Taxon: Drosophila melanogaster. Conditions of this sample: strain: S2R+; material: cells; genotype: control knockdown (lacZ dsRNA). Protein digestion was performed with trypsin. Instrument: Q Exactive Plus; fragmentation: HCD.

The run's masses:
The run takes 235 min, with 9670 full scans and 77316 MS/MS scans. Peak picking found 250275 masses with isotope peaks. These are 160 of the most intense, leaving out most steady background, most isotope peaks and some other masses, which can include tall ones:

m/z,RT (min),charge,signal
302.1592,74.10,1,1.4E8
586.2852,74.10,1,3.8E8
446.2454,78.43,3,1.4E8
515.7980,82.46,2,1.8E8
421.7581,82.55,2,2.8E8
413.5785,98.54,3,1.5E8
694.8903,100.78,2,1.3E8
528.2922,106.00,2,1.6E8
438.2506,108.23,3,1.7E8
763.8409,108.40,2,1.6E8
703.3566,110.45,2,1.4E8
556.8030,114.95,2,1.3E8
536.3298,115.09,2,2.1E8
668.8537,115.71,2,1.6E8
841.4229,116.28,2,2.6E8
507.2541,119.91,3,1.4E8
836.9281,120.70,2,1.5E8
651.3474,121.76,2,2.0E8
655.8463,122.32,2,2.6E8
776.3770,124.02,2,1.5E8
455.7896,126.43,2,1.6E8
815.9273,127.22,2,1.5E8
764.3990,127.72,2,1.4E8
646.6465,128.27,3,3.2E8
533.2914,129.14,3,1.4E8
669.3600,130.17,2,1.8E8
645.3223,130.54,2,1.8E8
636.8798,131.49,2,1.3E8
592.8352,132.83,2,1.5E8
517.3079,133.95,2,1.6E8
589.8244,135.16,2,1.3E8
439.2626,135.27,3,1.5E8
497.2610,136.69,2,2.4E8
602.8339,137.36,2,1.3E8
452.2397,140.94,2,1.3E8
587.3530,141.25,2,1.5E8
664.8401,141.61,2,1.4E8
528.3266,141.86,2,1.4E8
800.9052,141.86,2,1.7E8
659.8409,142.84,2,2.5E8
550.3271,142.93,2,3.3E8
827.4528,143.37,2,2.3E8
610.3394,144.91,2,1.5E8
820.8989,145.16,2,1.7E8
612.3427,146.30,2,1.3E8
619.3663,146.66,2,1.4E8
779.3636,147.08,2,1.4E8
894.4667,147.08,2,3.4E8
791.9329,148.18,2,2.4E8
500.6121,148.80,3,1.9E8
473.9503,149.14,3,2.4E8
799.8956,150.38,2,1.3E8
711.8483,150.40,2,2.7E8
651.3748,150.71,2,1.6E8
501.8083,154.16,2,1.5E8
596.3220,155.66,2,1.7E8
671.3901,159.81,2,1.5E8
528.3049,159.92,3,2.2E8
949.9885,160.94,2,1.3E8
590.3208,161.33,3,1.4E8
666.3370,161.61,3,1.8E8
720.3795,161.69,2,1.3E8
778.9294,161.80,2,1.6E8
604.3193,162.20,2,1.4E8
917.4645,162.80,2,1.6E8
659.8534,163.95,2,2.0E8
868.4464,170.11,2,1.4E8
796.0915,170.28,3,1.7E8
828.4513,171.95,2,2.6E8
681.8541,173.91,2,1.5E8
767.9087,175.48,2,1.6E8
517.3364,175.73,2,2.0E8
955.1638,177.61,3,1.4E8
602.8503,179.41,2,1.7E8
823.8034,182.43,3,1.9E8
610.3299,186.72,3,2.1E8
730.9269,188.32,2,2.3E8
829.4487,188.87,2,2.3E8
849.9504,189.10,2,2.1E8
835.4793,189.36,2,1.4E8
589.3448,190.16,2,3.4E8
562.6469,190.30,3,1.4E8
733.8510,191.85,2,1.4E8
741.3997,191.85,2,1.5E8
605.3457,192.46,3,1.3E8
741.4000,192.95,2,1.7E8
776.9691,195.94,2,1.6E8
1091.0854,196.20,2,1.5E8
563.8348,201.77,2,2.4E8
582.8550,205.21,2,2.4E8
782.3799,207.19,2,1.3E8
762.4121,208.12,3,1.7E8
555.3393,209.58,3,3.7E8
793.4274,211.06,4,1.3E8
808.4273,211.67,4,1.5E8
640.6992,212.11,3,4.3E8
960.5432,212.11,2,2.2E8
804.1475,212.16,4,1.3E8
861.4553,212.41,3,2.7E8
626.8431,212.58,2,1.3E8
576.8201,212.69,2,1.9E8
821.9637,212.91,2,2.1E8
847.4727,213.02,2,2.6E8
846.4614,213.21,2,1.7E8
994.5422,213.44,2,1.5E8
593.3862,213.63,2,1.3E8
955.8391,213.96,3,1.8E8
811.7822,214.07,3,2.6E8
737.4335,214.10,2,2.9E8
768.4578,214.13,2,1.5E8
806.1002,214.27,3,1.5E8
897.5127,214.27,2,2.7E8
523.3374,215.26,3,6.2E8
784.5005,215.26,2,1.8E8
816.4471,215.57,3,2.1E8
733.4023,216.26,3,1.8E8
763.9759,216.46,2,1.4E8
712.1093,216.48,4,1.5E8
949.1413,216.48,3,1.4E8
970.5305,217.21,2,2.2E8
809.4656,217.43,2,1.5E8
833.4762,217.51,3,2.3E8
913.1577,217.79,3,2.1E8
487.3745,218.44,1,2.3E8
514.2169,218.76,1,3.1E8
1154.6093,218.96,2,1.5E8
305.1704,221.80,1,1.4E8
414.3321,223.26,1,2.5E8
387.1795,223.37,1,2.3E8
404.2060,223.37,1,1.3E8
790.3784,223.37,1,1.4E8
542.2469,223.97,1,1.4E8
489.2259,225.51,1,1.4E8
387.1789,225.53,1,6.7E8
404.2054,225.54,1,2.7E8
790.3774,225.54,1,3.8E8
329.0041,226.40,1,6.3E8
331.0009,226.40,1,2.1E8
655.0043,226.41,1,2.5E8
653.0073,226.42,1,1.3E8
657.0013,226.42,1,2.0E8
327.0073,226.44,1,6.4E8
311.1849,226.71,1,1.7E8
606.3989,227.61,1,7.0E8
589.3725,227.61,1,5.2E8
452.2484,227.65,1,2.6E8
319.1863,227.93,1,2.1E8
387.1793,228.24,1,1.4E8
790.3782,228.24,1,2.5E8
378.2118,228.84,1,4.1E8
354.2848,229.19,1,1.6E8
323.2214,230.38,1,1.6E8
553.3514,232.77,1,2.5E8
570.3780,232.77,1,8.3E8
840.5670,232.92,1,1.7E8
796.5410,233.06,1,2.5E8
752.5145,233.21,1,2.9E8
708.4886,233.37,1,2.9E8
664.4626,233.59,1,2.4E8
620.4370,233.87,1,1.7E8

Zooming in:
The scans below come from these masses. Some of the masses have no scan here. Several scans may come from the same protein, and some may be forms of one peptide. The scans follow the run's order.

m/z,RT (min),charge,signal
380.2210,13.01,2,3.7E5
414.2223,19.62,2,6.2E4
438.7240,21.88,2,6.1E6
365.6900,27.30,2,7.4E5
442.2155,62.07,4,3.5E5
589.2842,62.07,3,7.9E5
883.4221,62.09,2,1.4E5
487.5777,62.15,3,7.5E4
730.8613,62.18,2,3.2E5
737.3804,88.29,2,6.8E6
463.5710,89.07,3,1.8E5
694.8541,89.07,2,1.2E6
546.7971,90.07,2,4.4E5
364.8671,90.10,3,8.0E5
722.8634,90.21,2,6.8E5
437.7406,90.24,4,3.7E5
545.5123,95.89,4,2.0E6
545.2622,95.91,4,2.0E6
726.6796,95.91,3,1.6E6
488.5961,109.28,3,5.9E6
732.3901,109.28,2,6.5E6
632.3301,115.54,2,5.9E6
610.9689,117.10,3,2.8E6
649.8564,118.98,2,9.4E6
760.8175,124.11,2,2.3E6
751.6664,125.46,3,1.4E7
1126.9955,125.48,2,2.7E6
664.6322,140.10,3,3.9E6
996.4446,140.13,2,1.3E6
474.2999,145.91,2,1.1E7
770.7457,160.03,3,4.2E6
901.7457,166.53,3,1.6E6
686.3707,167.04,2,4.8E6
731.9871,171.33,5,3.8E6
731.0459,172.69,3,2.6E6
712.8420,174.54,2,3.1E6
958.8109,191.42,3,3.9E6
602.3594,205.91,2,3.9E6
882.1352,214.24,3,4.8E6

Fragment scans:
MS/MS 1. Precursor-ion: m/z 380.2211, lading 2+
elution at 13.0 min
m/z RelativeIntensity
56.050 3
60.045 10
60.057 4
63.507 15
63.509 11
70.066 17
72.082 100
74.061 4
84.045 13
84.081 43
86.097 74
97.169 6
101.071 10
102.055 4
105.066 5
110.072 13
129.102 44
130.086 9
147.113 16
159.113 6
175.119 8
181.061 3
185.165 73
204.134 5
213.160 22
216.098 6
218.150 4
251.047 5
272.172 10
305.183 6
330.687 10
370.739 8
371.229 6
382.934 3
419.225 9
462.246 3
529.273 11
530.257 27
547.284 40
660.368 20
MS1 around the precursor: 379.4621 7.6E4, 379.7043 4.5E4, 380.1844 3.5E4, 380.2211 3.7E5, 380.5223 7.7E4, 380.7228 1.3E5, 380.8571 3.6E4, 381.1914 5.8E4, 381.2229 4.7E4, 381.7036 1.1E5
Explained peaks:
  72.082 immonium V
  86.097 immonium L/I
  185.165 a2
  129.102 y1-H2O
  84.081 immonium K-NH3
  547.284 y5
  530.257 y5-NH3
  213.160 b2
  660.368 y6
  147.113 y1
  84.045 immonium Q-NH3
  529.273 y5-H2O
  330.687 y6++
  101.071 immonium Q
  419.225 y4
  130.086 y1-NH3
  305.183 y3
  216.098 internal NT
  204.134 y2
  74.061 immonium T
ID: VLQNTGK
Certainty: near certain
From: DNA polymerase epsilon catalytic subunit 1 (PolE1, Q9VCN1)

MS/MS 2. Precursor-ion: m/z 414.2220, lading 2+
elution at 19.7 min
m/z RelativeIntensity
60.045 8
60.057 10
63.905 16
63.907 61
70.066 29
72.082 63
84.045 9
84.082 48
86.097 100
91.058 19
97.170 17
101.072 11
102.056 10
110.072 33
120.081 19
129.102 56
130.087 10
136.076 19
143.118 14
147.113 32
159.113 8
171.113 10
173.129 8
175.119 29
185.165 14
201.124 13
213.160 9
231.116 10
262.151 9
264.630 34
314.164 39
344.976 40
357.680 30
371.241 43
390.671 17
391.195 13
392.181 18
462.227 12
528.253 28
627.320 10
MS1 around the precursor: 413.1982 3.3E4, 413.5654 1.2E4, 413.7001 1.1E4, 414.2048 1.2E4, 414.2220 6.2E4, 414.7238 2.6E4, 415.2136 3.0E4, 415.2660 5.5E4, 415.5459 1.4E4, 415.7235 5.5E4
Explained peaks:
  86.097 immonium L/I
  72.082 immonium V
  314.164 y5++
  264.630 y4++
  110.072 immonium H
  357.680 y6++
  175.119 y1
  528.253 y4
  391.195 y3
  201.124 b2
  102.056 immonium E
  627.320 y5
  262.151 y2
  84.045 immonium E-H2O
  173.129 a2
  60.045 immonium S
ID: LSVHESR
Certainty: near certain
From: CP60 (Map60, Q24147)

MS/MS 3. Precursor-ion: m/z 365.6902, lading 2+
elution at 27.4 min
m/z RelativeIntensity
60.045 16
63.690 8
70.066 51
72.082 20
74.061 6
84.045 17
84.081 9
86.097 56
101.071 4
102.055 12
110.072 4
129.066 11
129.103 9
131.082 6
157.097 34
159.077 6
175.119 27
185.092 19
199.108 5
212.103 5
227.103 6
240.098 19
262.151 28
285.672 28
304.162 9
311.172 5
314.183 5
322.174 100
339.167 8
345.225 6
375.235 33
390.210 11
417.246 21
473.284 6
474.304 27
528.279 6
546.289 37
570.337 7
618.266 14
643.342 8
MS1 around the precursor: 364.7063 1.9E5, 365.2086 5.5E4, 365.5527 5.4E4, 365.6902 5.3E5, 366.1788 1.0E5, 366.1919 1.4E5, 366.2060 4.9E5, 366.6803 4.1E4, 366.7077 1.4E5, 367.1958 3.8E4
Explained peaks: nothing assigned
ID: no reliable match

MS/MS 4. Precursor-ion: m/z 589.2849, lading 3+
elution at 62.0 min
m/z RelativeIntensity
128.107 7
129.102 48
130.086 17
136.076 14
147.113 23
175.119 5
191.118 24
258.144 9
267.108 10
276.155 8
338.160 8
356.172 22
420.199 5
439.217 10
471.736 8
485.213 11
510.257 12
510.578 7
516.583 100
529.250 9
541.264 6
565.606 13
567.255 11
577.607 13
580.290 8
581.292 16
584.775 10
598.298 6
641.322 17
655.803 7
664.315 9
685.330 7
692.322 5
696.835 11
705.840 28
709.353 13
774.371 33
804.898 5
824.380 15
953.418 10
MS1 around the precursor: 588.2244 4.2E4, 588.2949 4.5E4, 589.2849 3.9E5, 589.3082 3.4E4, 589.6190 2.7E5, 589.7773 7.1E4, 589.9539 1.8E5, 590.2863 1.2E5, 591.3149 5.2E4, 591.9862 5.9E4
Explained peaks:
  516.583 y13+++
  129.102 y1-H2O
  774.371 y13++
  705.840 y12++
  191.118 a2
  147.113 y1
  356.172 b3
  641.322 y11++
  130.086 y1-NH3
  581.292 y5
  824.380 y7
  136.076 immonium Y
  709.353 y6
  565.606 y14+++
  510.257 y4
  696.835 y12-H2O++
  485.213 b4
  584.775 y10++
  267.108 internal HE
  953.418 y8
  439.217 y3
  664.315 b12++
  258.144 y2-H2O
  529.250 b9++
  338.160 b3-H2O
  580.290 b5-H2O
  471.736 b8++
  276.155 y2
  655.803 b12-NH3++
  685.330 b6
  598.298 b5
  541.264 y9++
  692.322 y6-NH3
ID: AFHELSKEDQAAYEK
Certainty: near certain
From: DNA polymerase epsilon catalytic subunit 1 (PolE1, Q9VCN1)

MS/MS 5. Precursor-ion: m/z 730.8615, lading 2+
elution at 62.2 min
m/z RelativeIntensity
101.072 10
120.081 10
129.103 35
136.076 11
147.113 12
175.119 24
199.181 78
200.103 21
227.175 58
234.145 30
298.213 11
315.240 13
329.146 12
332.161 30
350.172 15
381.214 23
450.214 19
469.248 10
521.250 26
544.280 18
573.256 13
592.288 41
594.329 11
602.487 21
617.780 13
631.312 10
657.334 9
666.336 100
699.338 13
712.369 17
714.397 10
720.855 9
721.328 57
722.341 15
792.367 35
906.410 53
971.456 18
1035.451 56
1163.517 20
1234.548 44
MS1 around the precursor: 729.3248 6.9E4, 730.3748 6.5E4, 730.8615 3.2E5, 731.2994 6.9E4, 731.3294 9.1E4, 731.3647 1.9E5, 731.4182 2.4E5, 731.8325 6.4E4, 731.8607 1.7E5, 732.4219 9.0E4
Explained peaks:
  199.181 a2
  227.175 b2
  721.328 y6
  1035.451 y9
  906.410 y8
  1234.548 y11
  592.288 y5
  792.367 y7
  521.250 y4
  175.119 y1
  200.103 internal AQ
  1163.517 y10
  450.214 y3
  971.456 y9-CH4SO
  722.341 p-NH3++
  573.256 y10-H2O++
  617.780 y11++
  329.146 internal AQE
  298.213 b3
  101.072 immonium Q
  657.334 y6-CH4SO
ID: LLAQENAEAAM(+15.99)QR
Certainty: near certain
From: Chromatin-remodeling ATPase INO80 (Ino80, Q9VDY1)

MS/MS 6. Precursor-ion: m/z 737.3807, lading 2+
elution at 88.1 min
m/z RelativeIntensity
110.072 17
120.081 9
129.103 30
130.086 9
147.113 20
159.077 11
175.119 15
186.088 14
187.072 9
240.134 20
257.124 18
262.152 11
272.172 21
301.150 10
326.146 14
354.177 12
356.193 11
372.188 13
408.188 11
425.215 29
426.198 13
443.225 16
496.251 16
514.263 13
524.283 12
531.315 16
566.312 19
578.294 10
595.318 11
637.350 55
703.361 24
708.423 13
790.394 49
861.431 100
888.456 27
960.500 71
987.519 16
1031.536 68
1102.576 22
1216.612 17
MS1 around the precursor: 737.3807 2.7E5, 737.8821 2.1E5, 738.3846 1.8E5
Explained peaks:
  861.431 y9
  960.500 y10
  1031.536 y11
  790.394 y8
  129.103 y1-H2O
  425.215 b5-H2O
  703.361 y7
  1102.576 y12
  240.134 b3-H2O
  147.113 y1
  257.124 internal NAA
  1216.612 y13
  443.225 b5
  496.251 b6-H2O
  531.315 y5
  186.088 internal NA
  372.188 b4
  426.198 b5-NH3
  514.263 b6
  354.177 b4-H2O
  595.318 b7-H2O
  356.193 internal VNAA
  159.077 b2
  301.150 internal SVN
  187.072 internal DA
  130.086 y1-NH3
ID: ASVNAAVASGDAAEIK
Certainty: near certain
From: DNA polymerase epsilon catalytic subunit 1 (PolE1, Q9VCN1)

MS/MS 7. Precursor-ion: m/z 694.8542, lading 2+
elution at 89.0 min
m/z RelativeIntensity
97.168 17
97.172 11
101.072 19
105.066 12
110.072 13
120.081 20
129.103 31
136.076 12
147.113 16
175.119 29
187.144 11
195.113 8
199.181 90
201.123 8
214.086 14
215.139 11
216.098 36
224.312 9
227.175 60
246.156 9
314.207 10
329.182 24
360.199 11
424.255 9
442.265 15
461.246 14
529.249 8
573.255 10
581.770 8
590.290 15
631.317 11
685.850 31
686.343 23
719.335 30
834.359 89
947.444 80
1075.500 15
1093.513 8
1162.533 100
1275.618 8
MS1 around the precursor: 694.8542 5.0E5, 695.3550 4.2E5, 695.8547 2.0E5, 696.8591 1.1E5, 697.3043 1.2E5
Explained peaks:
  1162.533 y10
  199.181 a2
  834.359 y7
  947.444 y8
  227.175 b2
  216.098 internal SQ
  685.850 p-H2O++
  719.335 y6
  175.119 y1
  329.182 internal LSQ
  686.343 p-NH3++
  101.072 immonium Q
  1075.500 y9
  590.290 y5
  442.265 b4
  461.246 y4
  360.199 y3
  314.207 b3
  424.255 b4-H2O
  246.156 y2
  1275.618 y11
  201.123 internal LS
  529.249 y9-H2O++
  581.770 y10++
ID: ILSQLDEETNAR
Certainty: near certain
From: Chromatin-remodeling ATPase INO80 (Ino80, Q9VDY1)

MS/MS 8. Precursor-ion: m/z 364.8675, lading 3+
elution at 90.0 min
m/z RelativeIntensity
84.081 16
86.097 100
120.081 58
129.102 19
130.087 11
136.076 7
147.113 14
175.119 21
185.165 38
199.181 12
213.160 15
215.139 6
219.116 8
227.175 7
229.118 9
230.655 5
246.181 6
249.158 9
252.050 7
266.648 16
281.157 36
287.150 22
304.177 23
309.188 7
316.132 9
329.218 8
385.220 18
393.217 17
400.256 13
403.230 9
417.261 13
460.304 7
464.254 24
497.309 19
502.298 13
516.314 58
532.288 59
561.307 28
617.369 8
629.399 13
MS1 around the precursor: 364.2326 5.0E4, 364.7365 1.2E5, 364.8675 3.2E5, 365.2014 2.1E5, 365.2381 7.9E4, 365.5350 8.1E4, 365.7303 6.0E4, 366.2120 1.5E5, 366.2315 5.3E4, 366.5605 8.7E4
Explained peaks:
  86.097 immonium L/I
  532.288 b4
  120.081 immonium F
  281.157 y5++
  561.307 y5
  464.254 y4
  304.177 b2
  287.150 b2-NH3
  129.102 y1-H2O
  497.309 y5-CH4SO
  385.220 internal RLD
  393.217 y3
  266.648 b4++
  84.081 immonium K-NH3
  147.113 y1
  400.256 y4-CH4SO
  417.261 b3
  130.087 y1-NH3
  229.118 internal LD
  316.132 internal PAM(+15.99)
  249.158 y5-CH4SO++
  329.218 y3-CH4SO
  246.181 y2
ID: FRLDPAM(+15.99)VK
Certainty: near certain
From: DNA polymerase epsilon catalytic subunit 1 (PolE1, Q9VCN1)

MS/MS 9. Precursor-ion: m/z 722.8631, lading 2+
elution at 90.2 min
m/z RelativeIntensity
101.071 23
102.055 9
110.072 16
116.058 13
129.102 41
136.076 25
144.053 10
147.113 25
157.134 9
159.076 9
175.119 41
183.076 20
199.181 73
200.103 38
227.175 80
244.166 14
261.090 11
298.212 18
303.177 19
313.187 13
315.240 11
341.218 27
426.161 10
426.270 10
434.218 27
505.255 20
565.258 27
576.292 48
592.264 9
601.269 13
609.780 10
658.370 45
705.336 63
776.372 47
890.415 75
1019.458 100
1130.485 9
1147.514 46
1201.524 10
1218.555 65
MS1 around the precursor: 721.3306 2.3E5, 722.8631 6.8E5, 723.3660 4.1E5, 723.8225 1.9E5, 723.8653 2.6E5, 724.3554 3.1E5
Relative to scan 5, the neutral mass is about 16.00 Da lighter. Recurring here: that scan's b2, b3 and y1. Moved by the same mass: scan 5's y3 to 434.218, y4 to 505.255, y5 to 576.292, y6 to 705.336, y7 to 776.372.
Explained peaks:
  1019.458 y9
  227.175 b2
  890.415 y8
  199.181 a2
  1218.555 y11
  705.336 y6
  576.292 y5
  776.372 y7
  1147.514 y10
  175.119 y1
  200.103 internal AQ
  434.218 y3
  565.258 y10-H2O++
  101.071 immonium Q
  505.255 y4
  303.177 y2
  298.212 b3
  313.187 internal LAQ
  601.269 y11-NH3++
  609.780 y11++
  426.270 b4
  1201.524 y11-NH3
  1130.485 y10-NH3
  102.055 immonium E
ID: LLAQENAEAAMQR
Certainty: near certain
From: Chromatin-remodeling ATPase INO80 (Ino80, Q9VDY1)

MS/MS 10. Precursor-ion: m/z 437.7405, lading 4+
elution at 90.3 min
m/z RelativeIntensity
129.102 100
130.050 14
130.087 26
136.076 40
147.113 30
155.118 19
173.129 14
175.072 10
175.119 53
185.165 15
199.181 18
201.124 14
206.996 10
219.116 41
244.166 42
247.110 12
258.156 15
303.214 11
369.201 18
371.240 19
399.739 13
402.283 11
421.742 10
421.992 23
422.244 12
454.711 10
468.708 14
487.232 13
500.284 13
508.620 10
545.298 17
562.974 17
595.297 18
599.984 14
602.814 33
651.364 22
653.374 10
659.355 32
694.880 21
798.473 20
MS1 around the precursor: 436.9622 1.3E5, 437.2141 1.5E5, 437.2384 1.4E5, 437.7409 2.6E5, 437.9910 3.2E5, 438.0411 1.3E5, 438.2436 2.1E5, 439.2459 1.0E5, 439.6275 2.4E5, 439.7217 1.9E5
Explained peaks:
  129.102 y1-H2O
  244.166 y2
  219.116 a2
  147.113 y1
  130.087 y1-NH3
  651.364 y12++
  694.880 y13++
  798.473 y7
  399.739 y7++
  247.110 b2
  421.742 p-CH4SO++++
ID: M(+15.99)VISGGNFKPDTLKPK
Certainty: very likely
From: Chromatin-remodeling ATPase INO80 (Ino80, Q9VDY1)

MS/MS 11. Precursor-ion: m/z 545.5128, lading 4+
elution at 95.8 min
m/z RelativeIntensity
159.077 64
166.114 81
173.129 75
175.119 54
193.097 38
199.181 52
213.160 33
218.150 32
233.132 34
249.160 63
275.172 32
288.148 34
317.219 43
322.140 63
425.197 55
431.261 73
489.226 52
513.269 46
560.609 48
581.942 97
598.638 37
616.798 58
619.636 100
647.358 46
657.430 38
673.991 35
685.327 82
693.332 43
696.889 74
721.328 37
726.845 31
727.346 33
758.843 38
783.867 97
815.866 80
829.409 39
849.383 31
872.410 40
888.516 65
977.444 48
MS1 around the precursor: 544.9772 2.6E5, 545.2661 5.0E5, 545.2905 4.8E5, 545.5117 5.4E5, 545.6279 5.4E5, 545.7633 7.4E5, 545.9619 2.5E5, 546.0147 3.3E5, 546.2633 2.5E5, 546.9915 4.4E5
Explained peaks:
  619.636 y15+++
  581.942 y14+++
  783.867 y13-CH4SO++
  685.327 y11++
  166.114 y2++
  815.866 y13++
  159.077 b2
  322.140 b3
  616.798 y10++
  175.119 y1
  872.410 y14++
  758.843 y12++
  673.991 y16+++
  288.148 y4++
  727.346 y12-CH4SO++ isotope
  726.845 y12-CH4SO++
ID: TGYLINM(+15.99)HSNEVLDEDRR picked at isotope +1
Certainty: near certain
From: DNA polymerase epsilon catalytic subunit 1 (PolE1, Q9VCN1)

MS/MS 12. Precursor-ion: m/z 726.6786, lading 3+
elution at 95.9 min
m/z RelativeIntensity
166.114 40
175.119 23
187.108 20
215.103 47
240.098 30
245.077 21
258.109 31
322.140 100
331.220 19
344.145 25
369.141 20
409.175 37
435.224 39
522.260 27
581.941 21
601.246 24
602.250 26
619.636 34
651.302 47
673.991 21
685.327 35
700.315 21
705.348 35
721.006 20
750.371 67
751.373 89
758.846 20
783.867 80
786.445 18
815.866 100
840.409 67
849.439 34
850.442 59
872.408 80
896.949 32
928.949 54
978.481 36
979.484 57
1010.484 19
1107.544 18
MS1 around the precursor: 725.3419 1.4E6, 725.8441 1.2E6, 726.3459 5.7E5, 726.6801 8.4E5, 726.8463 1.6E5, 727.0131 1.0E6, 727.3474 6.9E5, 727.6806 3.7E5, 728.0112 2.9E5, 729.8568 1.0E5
Explained peaks:
  322.140 b3
  815.866 y13++
  872.408 y14++
  783.867 y13-CH4SO++
  840.409 y14-CH4SO++
  928.949 y15++
  166.114 y2++
  435.224 b4
  705.348 p-CH4SO+++
  685.327 y11++
  619.636 y15+++
  896.949 y15-CH4SO++
  175.119 y1
  673.991 y16+++
  758.846 y12++
  721.006 p-NH3+++
  1010.484 y16++
  331.220 y2
ID: TGYLINM(+15.99)HSNEVLDEDRR
Certainty: very likely
From: DNA polymerase epsilon catalytic subunit 1 (PolE1, Q9VCN1)
Probably co-isolated: VDEQEVVEIM(+15.99)DK/2 at m/z 725.34, with b2 215.103, b3 344.145, y3 409.175, y4 522.260, b5 601.246, y5 651.302, b6 700.315, y6 750.371, y7 849.439, y8 978.481

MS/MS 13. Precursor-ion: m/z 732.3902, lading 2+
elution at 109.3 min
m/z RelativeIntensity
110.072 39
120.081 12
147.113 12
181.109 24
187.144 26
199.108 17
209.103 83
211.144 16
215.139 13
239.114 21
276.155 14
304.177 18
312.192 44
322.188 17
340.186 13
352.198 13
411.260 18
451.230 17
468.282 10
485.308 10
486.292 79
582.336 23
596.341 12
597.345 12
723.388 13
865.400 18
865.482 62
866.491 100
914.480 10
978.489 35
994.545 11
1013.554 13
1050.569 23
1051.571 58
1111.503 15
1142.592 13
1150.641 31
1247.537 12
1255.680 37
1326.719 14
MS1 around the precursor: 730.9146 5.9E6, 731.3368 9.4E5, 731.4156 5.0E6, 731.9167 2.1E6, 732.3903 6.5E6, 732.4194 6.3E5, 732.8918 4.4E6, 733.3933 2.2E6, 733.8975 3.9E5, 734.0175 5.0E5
Explained peaks:
  209.103 b2
  486.292 y4
  110.072 immonium H
  1255.680 y11
  978.489 b9
  181.109 a2
  865.400 b8
  304.177 b3-H2O
  451.230 b4
  322.188 b3
  211.144 internal IP
  276.155 y2
  1326.719 y12
  340.186 internal PLE
  1013.554 y9
  1142.592 y10
  723.388 p-H2O++
  147.113 y1
  468.282 y4-H2O
  914.480 y8
ID: HAIEVEEGIPLEK
Certainty: near certain
From: DNA polymerase epsilon catalytic subunit 1 (PolE1, Q9VCN1)

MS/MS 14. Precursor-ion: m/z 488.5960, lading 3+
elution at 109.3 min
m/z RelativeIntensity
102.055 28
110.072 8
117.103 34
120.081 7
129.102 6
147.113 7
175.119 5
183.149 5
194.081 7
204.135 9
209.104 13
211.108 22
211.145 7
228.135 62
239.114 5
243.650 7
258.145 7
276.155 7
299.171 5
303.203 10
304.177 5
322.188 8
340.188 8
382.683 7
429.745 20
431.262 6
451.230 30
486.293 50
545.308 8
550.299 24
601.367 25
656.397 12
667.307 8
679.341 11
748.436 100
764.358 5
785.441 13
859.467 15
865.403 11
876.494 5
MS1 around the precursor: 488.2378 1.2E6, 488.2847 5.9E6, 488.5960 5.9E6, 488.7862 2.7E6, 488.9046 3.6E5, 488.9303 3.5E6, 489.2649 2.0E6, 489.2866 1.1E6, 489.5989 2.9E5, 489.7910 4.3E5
Same neutral mass as scan 13, at another charge and at about the same time. Recurring here: that scan's b2, b3, b4, b8, y1, y2 and y4.
Explained peaks:
  486.293 y4
  451.230 b4
  102.055 immonium E
  550.299 b5
  209.104 b2
  785.441 y7
  656.397 y6
  679.341 b6
  865.403 b8
  322.188 b3
  110.072 immonium H
  340.188 internal PLE
  276.155 y2
  258.145 y2-H2O
  147.113 y1
  243.650 y4++
  129.102 y1-H2O
  304.177 b3-H2O
ID: HAIEVEEGIPLEK
Certainty: near certain
From: DNA polymerase epsilon catalytic subunit 1 (PolE1, Q9VCN1)
Probably co-isolated: VQFGLQVGK/2 at m/z 488.28, with y2 204.135, b2 228.135, y3 303.203, y4 431.262, b5 545.308, y6 601.367, y7 748.436, y8 876.494

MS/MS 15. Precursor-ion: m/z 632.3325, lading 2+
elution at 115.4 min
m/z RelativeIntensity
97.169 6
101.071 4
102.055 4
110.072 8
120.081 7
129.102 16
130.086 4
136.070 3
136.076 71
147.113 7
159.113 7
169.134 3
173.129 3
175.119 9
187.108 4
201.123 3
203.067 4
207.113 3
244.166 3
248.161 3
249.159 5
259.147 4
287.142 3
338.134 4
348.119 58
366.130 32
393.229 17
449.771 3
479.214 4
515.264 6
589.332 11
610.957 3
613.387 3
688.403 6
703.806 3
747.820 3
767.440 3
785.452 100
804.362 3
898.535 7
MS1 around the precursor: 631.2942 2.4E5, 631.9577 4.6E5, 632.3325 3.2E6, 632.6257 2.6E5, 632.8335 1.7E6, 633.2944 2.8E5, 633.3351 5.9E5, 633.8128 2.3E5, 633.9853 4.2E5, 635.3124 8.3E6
Explained peaks:
  785.452 y8
  136.076 immonium Y
  348.119 b3-H2O
  366.130 b3
  393.229 y8++
  129.102 y1-H2O
  589.332 y6
  898.535 y9
  147.113 y1
  688.403 y7
  130.086 y1-NH3
  479.214 b4
  101.071 immonium Q
  203.067 b2
  338.134 a3
  767.440 y8-H2O
  449.771 y9++
ID: DSYLPVGSQGLK
Certainty: near certain
From: DNA polymerase epsilon catalytic subunit 1 (PolE1, Q9VCN1)

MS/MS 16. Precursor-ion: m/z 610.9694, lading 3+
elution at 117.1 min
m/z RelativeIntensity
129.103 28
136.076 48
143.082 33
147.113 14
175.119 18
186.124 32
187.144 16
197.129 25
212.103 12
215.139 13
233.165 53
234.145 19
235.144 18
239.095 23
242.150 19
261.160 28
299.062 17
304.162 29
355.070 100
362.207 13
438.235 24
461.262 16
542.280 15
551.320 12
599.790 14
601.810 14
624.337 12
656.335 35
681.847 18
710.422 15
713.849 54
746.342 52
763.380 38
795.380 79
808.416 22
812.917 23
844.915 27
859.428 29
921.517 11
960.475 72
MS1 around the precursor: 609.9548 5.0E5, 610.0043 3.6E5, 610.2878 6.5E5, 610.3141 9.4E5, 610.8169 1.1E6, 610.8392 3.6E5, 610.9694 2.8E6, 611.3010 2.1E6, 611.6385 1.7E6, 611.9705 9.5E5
Explained peaks:
  795.380 y13++
  713.849 y12++
  136.076 immonium Y
  763.380 y13-CH4SO++
  656.335 y11++
  143.082 b2
  129.103 y1-H2O
  844.915 y14++
  438.235 y4
  812.917 y14-CH4SO++
  808.416 y7
  234.145 y2
  242.150 b3
  681.847 y12-CH4SO++
  542.280 y9++
  599.790 y10++
  147.113 y1
  624.337 y11-CH4SO++
  551.320 y5
ID: AAVYDLDM(+15.99)KQEIGFSK
Certainty: near certain
From: DNA polymerase epsilon catalytic subunit 1 (PolE1, Q9VCN1)
Probably co-isolated: FLTLNNVDER/2 at m/z 610.82, with y1 175.119, b2 261.160, y2 304.162, b3 362.207, y6 746.342, y7 859.428, y8 960.475

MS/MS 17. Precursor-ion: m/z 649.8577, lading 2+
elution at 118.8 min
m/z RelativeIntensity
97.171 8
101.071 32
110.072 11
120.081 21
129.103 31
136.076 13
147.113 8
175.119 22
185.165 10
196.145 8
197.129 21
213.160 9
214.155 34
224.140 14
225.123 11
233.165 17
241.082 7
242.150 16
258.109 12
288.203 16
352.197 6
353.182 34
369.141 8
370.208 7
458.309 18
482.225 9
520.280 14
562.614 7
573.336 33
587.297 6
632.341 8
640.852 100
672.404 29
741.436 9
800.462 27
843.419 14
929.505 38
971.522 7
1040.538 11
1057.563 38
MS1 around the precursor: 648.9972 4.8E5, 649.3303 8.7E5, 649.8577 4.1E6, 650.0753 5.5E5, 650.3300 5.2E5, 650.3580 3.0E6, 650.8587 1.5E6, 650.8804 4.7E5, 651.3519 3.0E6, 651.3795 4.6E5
Explained peaks:
  640.852 p-H2O++
  1057.563 y9
  929.505 y8
  214.155 a2
  353.182 b3-NH3
  573.336 y5
  101.071 a1
  672.404 y6
  800.462 y7
  175.119 y1
  458.309 y4
  288.203 y2
  242.150 b2
  520.280 y9-H2O++
  224.140 b2-H2O
  258.109 internal QE
  225.123 b2-NH3
  1040.538 y9-NH3
  185.165 internal VL-CO
  482.225 b4-NH3
  213.160 internal VL
  370.208 b3
  352.197 b3-H2O
ID: QLQEQVDAVLR
Certainty: near certain
From: DNA polymerase epsilon catalytic subunit 1 (PolE1, Q9VCN1)

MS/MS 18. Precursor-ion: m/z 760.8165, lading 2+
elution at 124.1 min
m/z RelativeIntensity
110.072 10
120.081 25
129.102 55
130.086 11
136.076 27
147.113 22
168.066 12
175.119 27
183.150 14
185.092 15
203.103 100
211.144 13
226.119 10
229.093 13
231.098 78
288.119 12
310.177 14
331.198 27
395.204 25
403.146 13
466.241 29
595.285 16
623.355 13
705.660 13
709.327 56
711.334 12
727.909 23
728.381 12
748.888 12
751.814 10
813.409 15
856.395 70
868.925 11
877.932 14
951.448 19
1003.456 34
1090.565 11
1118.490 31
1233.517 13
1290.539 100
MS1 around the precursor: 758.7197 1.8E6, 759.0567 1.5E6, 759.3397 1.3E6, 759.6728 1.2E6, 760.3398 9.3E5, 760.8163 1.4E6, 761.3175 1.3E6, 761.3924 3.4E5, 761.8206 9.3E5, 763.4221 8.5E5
Explained peaks:
  1290.539 y11
  203.103 a2
  231.098 b2
  856.395 y7
  709.327 y6
  1003.456 y8
  1118.490 y9
  466.241 y4
  175.119 y1
  136.076 immonium Y
  120.081 immonium F
  395.204 y3
  595.285 y5
  403.146 b4
  1233.517 y10
  288.119 b3
  751.814 p-H2O++
ID: TEGDDFFNEAGYR
Certainty: near certain
From: DNA polymerase epsilon catalytic subunit 1 (PolE1, Q9VCN1)

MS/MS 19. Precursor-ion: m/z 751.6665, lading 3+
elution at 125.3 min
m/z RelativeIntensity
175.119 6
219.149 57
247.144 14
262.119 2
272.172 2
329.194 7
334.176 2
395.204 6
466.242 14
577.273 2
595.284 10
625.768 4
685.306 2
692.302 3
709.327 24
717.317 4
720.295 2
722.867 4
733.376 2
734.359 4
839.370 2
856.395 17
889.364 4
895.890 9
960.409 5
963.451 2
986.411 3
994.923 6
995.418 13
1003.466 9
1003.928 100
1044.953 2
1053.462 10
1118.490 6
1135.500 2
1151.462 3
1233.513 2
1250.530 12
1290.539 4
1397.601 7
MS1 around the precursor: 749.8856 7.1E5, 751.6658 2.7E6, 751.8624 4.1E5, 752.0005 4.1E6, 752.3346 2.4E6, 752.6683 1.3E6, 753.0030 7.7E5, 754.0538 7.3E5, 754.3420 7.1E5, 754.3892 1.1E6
Against scan 18, the neutral mass is about 732.36 Da heavier. Shared peaks include scan 18's y4, y5, y6, y7, y8, y9, y10 and y11. Shifted by that mass: that scan's b2 to 963.451 (b8 here), b4 to 1135.500 (b10 here).
Explained peaks:
  1003.928 y17++
  219.149 a2
  709.327 y6
  856.395 y7
  247.144 b2
  466.242 y4
  995.418 y17-NH3++
  1250.530 b11
  595.284 y5
  1053.462 y18++
  895.890 y15++
  1003.466 y8
  1397.601 b12
  395.204 y3
  175.119 y1
  1118.490 y9
  994.923 y17-H2O++
  960.409 y16++
  625.768 b11++
  1290.539 y11
  692.302 y6-NH3
  577.273 y5-H2O
  963.451 b8
  839.370 y7-NH3
  334.176 b3
  262.119 internal FN
  1135.500 b10
  1233.513 y10
  1044.953 y18-NH3++
ID: FVSENRTEGDDFFNEAGYR
Certainty: near certain
From: DNA polymerase epsilon catalytic subunit 1 (PolE1, Q9VCN1)

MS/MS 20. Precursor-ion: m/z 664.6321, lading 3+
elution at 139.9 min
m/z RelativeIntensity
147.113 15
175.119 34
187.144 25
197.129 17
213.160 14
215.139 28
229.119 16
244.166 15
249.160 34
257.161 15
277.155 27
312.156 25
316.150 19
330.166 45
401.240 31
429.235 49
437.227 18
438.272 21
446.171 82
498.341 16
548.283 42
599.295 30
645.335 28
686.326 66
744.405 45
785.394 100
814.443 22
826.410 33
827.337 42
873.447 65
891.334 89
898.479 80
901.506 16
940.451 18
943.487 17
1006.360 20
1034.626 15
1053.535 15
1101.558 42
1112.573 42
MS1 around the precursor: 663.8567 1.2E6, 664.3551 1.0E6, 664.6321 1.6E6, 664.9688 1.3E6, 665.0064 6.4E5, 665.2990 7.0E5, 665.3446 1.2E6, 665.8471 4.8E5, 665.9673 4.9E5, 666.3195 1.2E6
Explained peaks:
  891.334 y6
  446.171 y6++
  873.447 b7
  744.405 b6
  548.283 b4
  827.337 y6-CH4SO
  1101.558 b9
  175.119 y1
  645.335 b5
  312.156 internal DPV
  1006.360 y7
  437.227 b7++
ID: LRYDPVELDPEDM(+15.99)C(+125.05)R
Certainty: near certain
From: DNA polymerase epsilon catalytic subunit 1 (PolE1, Q9VCN1)

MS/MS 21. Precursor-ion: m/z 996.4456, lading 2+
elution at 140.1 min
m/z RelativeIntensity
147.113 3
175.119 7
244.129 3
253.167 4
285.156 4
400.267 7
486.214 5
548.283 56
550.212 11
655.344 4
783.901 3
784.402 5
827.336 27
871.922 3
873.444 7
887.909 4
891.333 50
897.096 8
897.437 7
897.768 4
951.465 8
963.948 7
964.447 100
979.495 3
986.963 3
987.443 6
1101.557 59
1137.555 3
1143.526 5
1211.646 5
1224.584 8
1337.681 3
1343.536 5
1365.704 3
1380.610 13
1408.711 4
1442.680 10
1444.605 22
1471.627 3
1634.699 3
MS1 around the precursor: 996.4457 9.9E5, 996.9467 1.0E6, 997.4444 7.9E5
Same neutral mass as scan 20, at another charge and at about the same time. The peaks in common include scan 20's b4, b7, b9, y1 and y6.
Explained peaks:
  964.447 p-CH4SO++
  1101.557 b9
  548.283 b4
  891.333 y6
  827.336 y6-CH4SO
  1444.605 y11
  1380.610 y11-CH4SO
  550.212 y3
  1442.680 b12
  873.444 b7
  175.119 y1
  987.443 p-H2O++
  486.214 y3-CH4SO
  253.167 b2-NH3
ID: LRYDPVELDPEDM(+15.99)C(+125.05)R
Certainty: very likely
From: DNA polymerase epsilon catalytic subunit 1 (PolE1, Q9VCN1)

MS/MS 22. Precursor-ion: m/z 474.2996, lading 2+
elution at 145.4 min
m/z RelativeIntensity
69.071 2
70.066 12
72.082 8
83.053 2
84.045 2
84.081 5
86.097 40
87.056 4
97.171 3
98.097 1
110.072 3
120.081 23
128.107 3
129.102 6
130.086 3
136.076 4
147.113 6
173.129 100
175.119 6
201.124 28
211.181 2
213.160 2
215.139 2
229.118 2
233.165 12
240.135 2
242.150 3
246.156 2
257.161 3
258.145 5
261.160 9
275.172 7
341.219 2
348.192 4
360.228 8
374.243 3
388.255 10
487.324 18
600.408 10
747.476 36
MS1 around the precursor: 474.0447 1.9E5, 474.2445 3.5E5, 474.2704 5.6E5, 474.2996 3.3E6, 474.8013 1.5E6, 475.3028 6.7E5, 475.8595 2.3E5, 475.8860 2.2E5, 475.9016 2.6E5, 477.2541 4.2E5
Explained peaks:
  173.129 a2
  86.097 immonium L/I
  747.476 y6
  201.124 b2
  120.081 immonium F
  487.324 y4
  233.165 internal IF-CO
  388.255 y3
  600.408 y5
  261.160 internal IF
  72.082 immonium V
  360.228 internal FIV
  275.172 y2
  147.113 y1
  129.102 y1-H2O
  258.145 y2-NH3
  84.081 immonium K-NH3
  348.192 b3
  257.161 y2-H2O
  374.243 y6++
  242.150 internal LQ
  130.086 y1-NH3
  213.160 internal IV
  341.219 internal VLQ
  84.045 immonium Q-NH3
ID: SIFIVLQK
Certainty: near certain
From: CP60 (Map60, Q24147)

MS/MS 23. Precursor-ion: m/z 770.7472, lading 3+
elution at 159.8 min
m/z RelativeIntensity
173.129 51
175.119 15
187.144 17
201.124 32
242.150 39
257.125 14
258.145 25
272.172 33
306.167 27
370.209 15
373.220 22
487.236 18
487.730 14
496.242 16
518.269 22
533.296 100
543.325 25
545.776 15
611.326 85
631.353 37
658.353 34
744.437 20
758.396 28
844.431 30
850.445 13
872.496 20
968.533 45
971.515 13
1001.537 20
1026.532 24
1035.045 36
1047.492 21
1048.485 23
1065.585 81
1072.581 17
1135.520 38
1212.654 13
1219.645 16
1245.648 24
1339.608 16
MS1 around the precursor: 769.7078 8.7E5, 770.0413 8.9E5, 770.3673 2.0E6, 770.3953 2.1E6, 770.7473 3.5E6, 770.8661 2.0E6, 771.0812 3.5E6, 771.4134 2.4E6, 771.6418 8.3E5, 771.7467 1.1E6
Explained peaks:
  533.296 y10++
  611.326 y6
  1065.585 y10
  968.533 y9
  242.150 b2
  1035.045 y18++
  758.396 y7
  306.167 y6++
  258.145 internal EK
  1026.532 y18-NH3++
  1245.648 b10
  175.119 y1
  370.209 b3
  257.125 internal QQ
  1212.654 y11
ID: IQQQLETEKFPPLFPGGPQR
Certainty: very likely
From: DNA polymerase epsilon catalytic subunit 1 (PolE1, Q9VCN1)

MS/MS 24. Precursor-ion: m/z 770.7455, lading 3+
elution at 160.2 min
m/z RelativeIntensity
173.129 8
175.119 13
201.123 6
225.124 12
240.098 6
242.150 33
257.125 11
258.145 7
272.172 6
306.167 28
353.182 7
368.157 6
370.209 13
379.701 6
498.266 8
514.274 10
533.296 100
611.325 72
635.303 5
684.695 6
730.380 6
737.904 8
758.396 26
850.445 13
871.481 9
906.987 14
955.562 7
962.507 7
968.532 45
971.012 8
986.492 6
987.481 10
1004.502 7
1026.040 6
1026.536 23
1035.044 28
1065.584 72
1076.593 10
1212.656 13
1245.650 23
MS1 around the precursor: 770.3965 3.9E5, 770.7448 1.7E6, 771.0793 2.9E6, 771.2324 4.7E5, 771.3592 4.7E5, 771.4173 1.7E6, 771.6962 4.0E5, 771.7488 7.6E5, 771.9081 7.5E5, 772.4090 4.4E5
Same precursor as scan 23 and at about the same time. Recurring here: scan 23's y6, y6++, y7, y9, y10, y10++, y11 and y18++.
Explained peaks:
  533.296 y10++
  1065.584 y10
  611.325 y6
  968.532 y9
  242.150 b2
  306.167 y6++
  1035.044 y18++
  758.396 y7
  1245.650 b10
  1026.536 y18-NH3++
  906.987 y16++
  175.119 y1
  1212.656 y11
  370.209 b3
  225.124 b2-NH3
  257.125 internal QQ
  514.274 y5
  871.481 y8
  498.266 b4
  971.012 y17++
  962.507 y17-NH3++
  258.145 internal EK
  353.182 b3-NH3
  379.701 y7++
  1026.040 y18-H2O++
ID: IQQQLETEKFPPLFPGGPQR
Certainty: near certain
From: DNA polymerase epsilon catalytic subunit 1 (PolE1, Q9VCN1)

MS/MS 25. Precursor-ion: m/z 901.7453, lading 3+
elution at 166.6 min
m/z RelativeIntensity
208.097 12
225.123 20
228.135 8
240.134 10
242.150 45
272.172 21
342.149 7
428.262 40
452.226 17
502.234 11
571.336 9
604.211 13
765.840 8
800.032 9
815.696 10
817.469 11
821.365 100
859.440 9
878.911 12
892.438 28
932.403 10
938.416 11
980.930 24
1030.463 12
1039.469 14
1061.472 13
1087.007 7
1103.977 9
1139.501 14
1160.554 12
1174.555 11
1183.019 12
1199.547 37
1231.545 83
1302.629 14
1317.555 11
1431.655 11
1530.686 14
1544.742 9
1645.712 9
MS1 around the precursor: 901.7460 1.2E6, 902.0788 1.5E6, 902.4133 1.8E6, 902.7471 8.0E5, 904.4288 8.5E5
Explained peaks:
  821.365 y21+++
  1231.545 y21++
  242.150 b2
  428.262 y4
  1199.547 y21-CH4SO++
  980.930 y16++
  225.123 b2-NH3
  1139.501 y19++
  1530.686 y12
  1302.629 y11
  1160.554 y9
  1183.019 y20++
  1030.463 y17++
  817.469 y7
  502.234 internal PSAM(+15.99)V
  1103.977 y18++
  1645.712 y13
  765.840 y12++
ID: LQPSAM(+15.99)VSDLDC(+125.05)AAC(+125.05)DFNKPGVR
Certainty: near certain
From: DNA polymerase epsilon catalytic subunit 1 (PolE1, Q9VCN1)

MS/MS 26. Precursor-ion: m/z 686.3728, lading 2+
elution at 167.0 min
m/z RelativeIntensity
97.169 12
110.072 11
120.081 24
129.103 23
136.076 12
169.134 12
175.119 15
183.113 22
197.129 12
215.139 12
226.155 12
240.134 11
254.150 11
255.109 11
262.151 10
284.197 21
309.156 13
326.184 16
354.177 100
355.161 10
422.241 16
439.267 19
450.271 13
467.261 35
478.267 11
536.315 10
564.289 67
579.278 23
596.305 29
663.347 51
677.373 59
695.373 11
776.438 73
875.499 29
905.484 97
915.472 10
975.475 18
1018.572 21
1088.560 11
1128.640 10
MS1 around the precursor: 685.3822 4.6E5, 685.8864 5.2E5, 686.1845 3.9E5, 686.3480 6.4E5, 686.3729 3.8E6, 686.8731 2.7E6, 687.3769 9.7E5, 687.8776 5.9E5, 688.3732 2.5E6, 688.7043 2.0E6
Explained peaks:
  677.373 p-H2O++
  284.197 b3
  975.475 y8
  175.119 y1
  1088.560 y9
  262.151 y2
ID: GLLINEELLDSR
Certainty: likely
From: Translation initiation factor eIF2B subunit epsilon (EG:86E4.1, O46090), if the peptide is right

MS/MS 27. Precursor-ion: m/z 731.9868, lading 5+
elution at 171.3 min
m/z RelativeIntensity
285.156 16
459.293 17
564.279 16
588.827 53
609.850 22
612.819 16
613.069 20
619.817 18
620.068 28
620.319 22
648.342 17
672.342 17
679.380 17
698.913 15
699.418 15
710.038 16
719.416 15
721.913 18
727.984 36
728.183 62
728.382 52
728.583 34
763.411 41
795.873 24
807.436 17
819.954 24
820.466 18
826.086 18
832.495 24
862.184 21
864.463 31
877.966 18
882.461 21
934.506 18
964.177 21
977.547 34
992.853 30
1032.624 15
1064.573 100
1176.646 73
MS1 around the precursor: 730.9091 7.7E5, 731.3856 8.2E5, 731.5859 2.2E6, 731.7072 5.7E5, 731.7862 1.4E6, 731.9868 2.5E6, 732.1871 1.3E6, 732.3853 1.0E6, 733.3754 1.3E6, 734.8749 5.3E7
Explained peaks:
  1064.573 y9
  728.183 p-NH3^5 isotope
  728.382 p-NH3^5 2nd isotope
  763.411 y13++
  727.984 p-NH3^5
  977.547 y8
  728.583 p-NH3^5 3rd isotope
  992.853 y26+++
  819.954 y14++
  934.506 b9
  826.086 b22+++
  807.436 y6
  648.342 b12-H2O++
  672.342 b18+++
  679.380 y5
  710.038 b19+++
  564.279 b5
ID: KYSGQISGLEHITKEDLDLPNHLSGLQQQYIK picked at isotope +3
Certainty: very likely
From: DNA polymerase epsilon catalytic subunit 1 (PolE1, Q9VCN1)

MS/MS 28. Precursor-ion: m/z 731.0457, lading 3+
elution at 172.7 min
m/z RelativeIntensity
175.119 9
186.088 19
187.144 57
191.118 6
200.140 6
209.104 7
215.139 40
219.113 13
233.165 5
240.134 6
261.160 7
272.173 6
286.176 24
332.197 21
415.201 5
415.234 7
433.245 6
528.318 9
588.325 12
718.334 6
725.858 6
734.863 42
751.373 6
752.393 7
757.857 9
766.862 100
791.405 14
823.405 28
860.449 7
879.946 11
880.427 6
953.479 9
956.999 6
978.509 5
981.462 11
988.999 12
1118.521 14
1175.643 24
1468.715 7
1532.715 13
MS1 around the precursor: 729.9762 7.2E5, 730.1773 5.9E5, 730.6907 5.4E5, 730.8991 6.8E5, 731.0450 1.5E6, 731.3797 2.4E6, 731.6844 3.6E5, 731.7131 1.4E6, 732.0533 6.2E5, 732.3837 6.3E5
Explained peaks:
  766.862 y13++
  187.144 a2
  734.863 y13-CH4SO++
  215.139 b2
  823.405 y14++
  286.176 b3
  332.197 internal LAF
  791.405 y14-CH4SO++
  1118.521 y9
  1532.715 y13
  219.113 internal AF
  988.999 y17++
  879.946 y15++
  981.462 y8
  175.119 y1
  528.318 b5-H2O
  953.479 y16++
  757.857 y13-H2O++
  261.160 internal FL
  415.234 b4-H2O
  1468.715 y13-CH4SO
  751.373 y6
  956.999 y17-CH4SO++
  718.334 y12++
  272.173 y2
  191.118 internal AF-CO
  433.245 b4
  233.165 internal FL-CO
  415.201 internal LPGM(+15.99)
ID: TLAFLLPGM(+15.99)IHTEYQSTPR
Certainty: near certain
From: RNA helicase (Dmel\CG7878, Q7K4L8)

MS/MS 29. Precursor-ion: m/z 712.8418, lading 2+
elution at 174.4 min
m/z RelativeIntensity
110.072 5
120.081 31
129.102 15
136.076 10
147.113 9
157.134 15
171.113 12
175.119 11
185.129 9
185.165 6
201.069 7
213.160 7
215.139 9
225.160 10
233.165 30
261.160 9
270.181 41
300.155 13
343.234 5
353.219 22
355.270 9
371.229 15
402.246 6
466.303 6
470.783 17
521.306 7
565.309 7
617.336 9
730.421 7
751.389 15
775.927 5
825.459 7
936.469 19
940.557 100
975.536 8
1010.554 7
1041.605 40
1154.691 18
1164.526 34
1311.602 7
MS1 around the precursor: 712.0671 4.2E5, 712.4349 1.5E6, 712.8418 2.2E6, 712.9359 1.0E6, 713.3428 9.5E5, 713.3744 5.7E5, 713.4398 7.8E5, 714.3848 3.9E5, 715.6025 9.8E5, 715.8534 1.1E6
Explained peaks:
  1164.526 y8
  120.081 immonium F
  233.165 a2
  936.469 y7
  751.389 y5
  175.119 y1
  136.076 immonium Y
  261.160 b2
  565.309 y4
  1311.602 y9
  402.246 y3
ID: IFC(+125.05)GQWYNIR
Certainty: near certain
From: DNA polymerase epsilon catalytic subunit 1 (PolE1, Q9VCN1)
Probably co-isolated: IGVITPLINTNLR/2 at m/z 712.43, with b2 171.113, b3 270.181, y5 617.336, y6 730.421, y8 940.557, y9 1041.605, y10 1154.691

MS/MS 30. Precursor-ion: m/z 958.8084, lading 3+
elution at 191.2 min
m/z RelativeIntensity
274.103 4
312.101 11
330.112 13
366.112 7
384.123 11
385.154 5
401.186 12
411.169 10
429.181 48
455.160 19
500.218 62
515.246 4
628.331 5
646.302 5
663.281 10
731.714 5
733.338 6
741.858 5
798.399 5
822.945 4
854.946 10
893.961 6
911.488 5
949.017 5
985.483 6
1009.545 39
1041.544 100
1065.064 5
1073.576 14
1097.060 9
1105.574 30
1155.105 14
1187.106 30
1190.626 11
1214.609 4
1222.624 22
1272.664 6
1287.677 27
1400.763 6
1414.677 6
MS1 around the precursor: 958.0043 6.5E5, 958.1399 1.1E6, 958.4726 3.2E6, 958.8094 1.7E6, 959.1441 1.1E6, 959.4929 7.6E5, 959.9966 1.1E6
Explained peaks:
  1041.544 y17++
  500.218 b4
  429.181 b3
  1009.545 y17-CH4SO++
  1187.106 y19++
  1105.574 y18++
  1222.624 y20++
  1155.105 y19-CH4SO++
  1073.576 y18-CH4SO++
  330.112 b2
  401.186 a3
  312.101 b2-H2O
  1190.626 y20-CH4SO++
  411.169 b3-H2O
  663.281 b5
  854.946 y14++
  1097.060 y18-NH3++
  985.483 y8
  741.858 y12++
  911.488 y15++
  798.399 y13++
  822.945 y14-CH4SO++
ID: C(+125.05)TVAYQPYLLIRPEDNM(+15.99)HLEVAR picked at isotope +2
Certainty: very likely
From: DNA polymerase epsilon catalytic subunit 1 (PolE1, Q9VCN1)

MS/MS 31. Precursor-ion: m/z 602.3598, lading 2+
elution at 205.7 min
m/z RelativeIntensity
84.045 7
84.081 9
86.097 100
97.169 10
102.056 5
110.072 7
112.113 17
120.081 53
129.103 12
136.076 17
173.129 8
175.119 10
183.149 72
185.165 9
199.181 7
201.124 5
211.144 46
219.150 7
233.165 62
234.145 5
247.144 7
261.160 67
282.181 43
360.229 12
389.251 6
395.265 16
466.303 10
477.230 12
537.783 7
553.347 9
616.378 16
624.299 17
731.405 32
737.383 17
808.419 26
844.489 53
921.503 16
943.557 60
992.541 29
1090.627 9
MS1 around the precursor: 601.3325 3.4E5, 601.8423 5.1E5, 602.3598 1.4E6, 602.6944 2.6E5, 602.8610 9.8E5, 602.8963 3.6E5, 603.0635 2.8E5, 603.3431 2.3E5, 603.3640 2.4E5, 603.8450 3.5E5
Explained peaks:
  86.097 immonium L/I
  261.160 b2
  233.165 a2
  943.557 y8
  120.081 immonium F
  844.489 y7
  731.405 y6
  616.378 y5
  360.229 b3
  175.119 y1
  1090.627 y9
  219.150 internal FV-CO
  247.144 internal FV
  389.251 y3
ID: LFVLDNLLTR
Certainty: near certain
From: Chromatin-remodeling ATPase INO80 (Ino80, Q9VDY1)

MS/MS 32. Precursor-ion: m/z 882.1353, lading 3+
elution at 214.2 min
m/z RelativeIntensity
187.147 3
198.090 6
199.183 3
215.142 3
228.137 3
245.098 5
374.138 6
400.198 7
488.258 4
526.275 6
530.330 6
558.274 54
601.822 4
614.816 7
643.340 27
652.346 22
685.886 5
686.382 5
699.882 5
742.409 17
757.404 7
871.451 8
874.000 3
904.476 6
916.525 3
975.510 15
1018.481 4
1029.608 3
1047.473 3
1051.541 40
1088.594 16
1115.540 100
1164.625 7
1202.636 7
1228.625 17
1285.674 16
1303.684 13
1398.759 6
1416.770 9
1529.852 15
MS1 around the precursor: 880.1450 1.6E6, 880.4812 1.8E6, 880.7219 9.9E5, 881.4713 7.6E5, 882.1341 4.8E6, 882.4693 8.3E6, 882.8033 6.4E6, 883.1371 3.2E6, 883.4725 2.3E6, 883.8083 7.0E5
Explained peaks:
  1115.540 y9
  558.274 y9++
  1051.541 y9-CH4SO
  643.340 b11-H2O++
  652.346 b11++
  1228.625 y10
  742.409 y6
  1088.594 b9
  1285.674 b11-H2O
  975.510 b8
  1529.852 b13
  1303.684 b11
  1416.770 b12
  871.451 y7
  1164.625 y10-CH4SO
  757.404 b6
  400.198 b3
  614.816 y10++
  1202.636 b10
  1398.759 b12-H2O
  904.476 b7
  526.275 y9-CH4SO++
  530.330 y4
  374.138 internal PM(+15.99)E
  699.882 b12-H2O++
  1018.481 y8
  601.822 b10++
  488.258 b8++
ID: YVHPFIFALNTIIPM(+15.99)EPDEILR
Certainty: near certain
From: DNA polymerase epsilon catalytic subunit 1 (PolE1, Q9VCN1)

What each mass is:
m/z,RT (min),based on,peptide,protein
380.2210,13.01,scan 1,VLQNTGK,PolE1
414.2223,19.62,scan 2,LSVHESR,Map60
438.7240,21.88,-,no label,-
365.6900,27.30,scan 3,no label,-
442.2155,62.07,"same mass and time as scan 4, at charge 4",AFHELSKEDQAAYEK,PolE1
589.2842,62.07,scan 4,AFHELSKEDQAAYEK,PolE1
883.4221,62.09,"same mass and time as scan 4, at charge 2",AFHELSKEDQAAYEK,PolE1
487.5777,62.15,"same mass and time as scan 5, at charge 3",LLAQENAEAAM(+15.99)QR,Ino80
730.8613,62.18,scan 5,LLAQENAEAAM(+15.99)QR,Ino80
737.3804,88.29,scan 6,ASVNAAVASGDAAEIK,PolE1
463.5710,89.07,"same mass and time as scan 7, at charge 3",ILSQLDEETNAR,Ino80
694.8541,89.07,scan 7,ILSQLDEETNAR,Ino80
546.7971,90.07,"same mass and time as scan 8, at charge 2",FRLDPAM(+15.99)VK,PolE1
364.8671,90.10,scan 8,FRLDPAM(+15.99)VK,PolE1
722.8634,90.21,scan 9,LLAQENAEAAMQR,Ino80
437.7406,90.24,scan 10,M(+15.99)VISGGNFKPDTLKPK,Ino80
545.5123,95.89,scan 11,TGYLINM(+15.99)HSNEVLDEDRR picked at isotope +1,PolE1
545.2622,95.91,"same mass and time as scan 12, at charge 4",TGYLINM(+15.99)HSNEVLDEDRR,PolE1
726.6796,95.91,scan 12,TGYLINM(+15.99)HSNEVLDEDRR,PolE1
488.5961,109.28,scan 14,HAIEVEEGIPLEK,PolE1
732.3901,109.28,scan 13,HAIEVEEGIPLEK,PolE1
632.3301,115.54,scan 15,DSYLPVGSQGLK,PolE1
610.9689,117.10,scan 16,AAVYDLDM(+15.99)KQEIGFSK,PolE1
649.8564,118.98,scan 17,QLQEQVDAVLR,PolE1
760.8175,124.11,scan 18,TEGDDFFNEAGYR,PolE1
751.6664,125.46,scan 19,FVSENRTEGDDFFNEAGYR,PolE1
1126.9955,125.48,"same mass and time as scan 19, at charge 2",FVSENRTEGDDFFNEAGYR,PolE1
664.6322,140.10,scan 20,LRYDPVELDPEDM(+15.99)C(+125.05)R,PolE1
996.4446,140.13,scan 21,LRYDPVELDPEDM(+15.99)C(+125.05)R,PolE1
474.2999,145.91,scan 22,SIFIVLQK,Map60
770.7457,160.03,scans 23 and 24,IQQQLETEKFPPLFPGGPQR,PolE1
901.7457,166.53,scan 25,LQPSAM(+15.99)VSDLDC(+125.05)AAC(+125.05)DFNKPGVR,PolE1
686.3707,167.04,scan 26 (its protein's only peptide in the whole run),GLLINEELLDSR (uncertain),"EG:86E4.1, if the peptide is right (rests on one peptide)"
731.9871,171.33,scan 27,KYSGQISGLEHITKEDLDLPNHLSGLQQQYIK picked at isotope +3,PolE1
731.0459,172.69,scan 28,TLAFLLPGM(+15.99)IHTEYQSTPR,RNA helicase (Q7K4L8)
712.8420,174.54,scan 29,IFC(+125.05)GQWYNIR,PolE1
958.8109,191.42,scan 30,C(+125.05)TVAYQPYLLIRPEDNM(+15.99)HLEVAR picked at isotope +2,PolE1
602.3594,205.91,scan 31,LFVLDNLLTR,Ino80
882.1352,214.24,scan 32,YVHPFIFALNTIIPM(+15.99)EPDEILR,PolE1

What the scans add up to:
- Scans 1, 4, 6, 8, 11, 12, 13, 14, 15, 16, 17, 18, 19, 20, 21, 23, 24, 25, 27, 29, 30 and 32: 18 peptides of DNA polymerase epsilon catalytic subunit 1 (PolE1, Q9VCN1). These scans cover residues 9-34, 58-75, 94-116, 121-152, 236-245, 374-389, 412-423, 430-444, 471-492, 558-590, 638-660, 684-718 and 775-790 of its 2236 residues.
- Scans 2 and 22: 2 peptides of CP60 (Map60, Q24147). These scans cover residues 43-57 of its 440 residues.
- Scans 5, 7, 9, 10 and 31: 4 peptides of Chromatin-remodeling ATPase INO80 (Ino80, Q9VDY1). These scans cover residues 447-458, 472-484, 1158-1167 and 1302-1317 of its 1638 residues.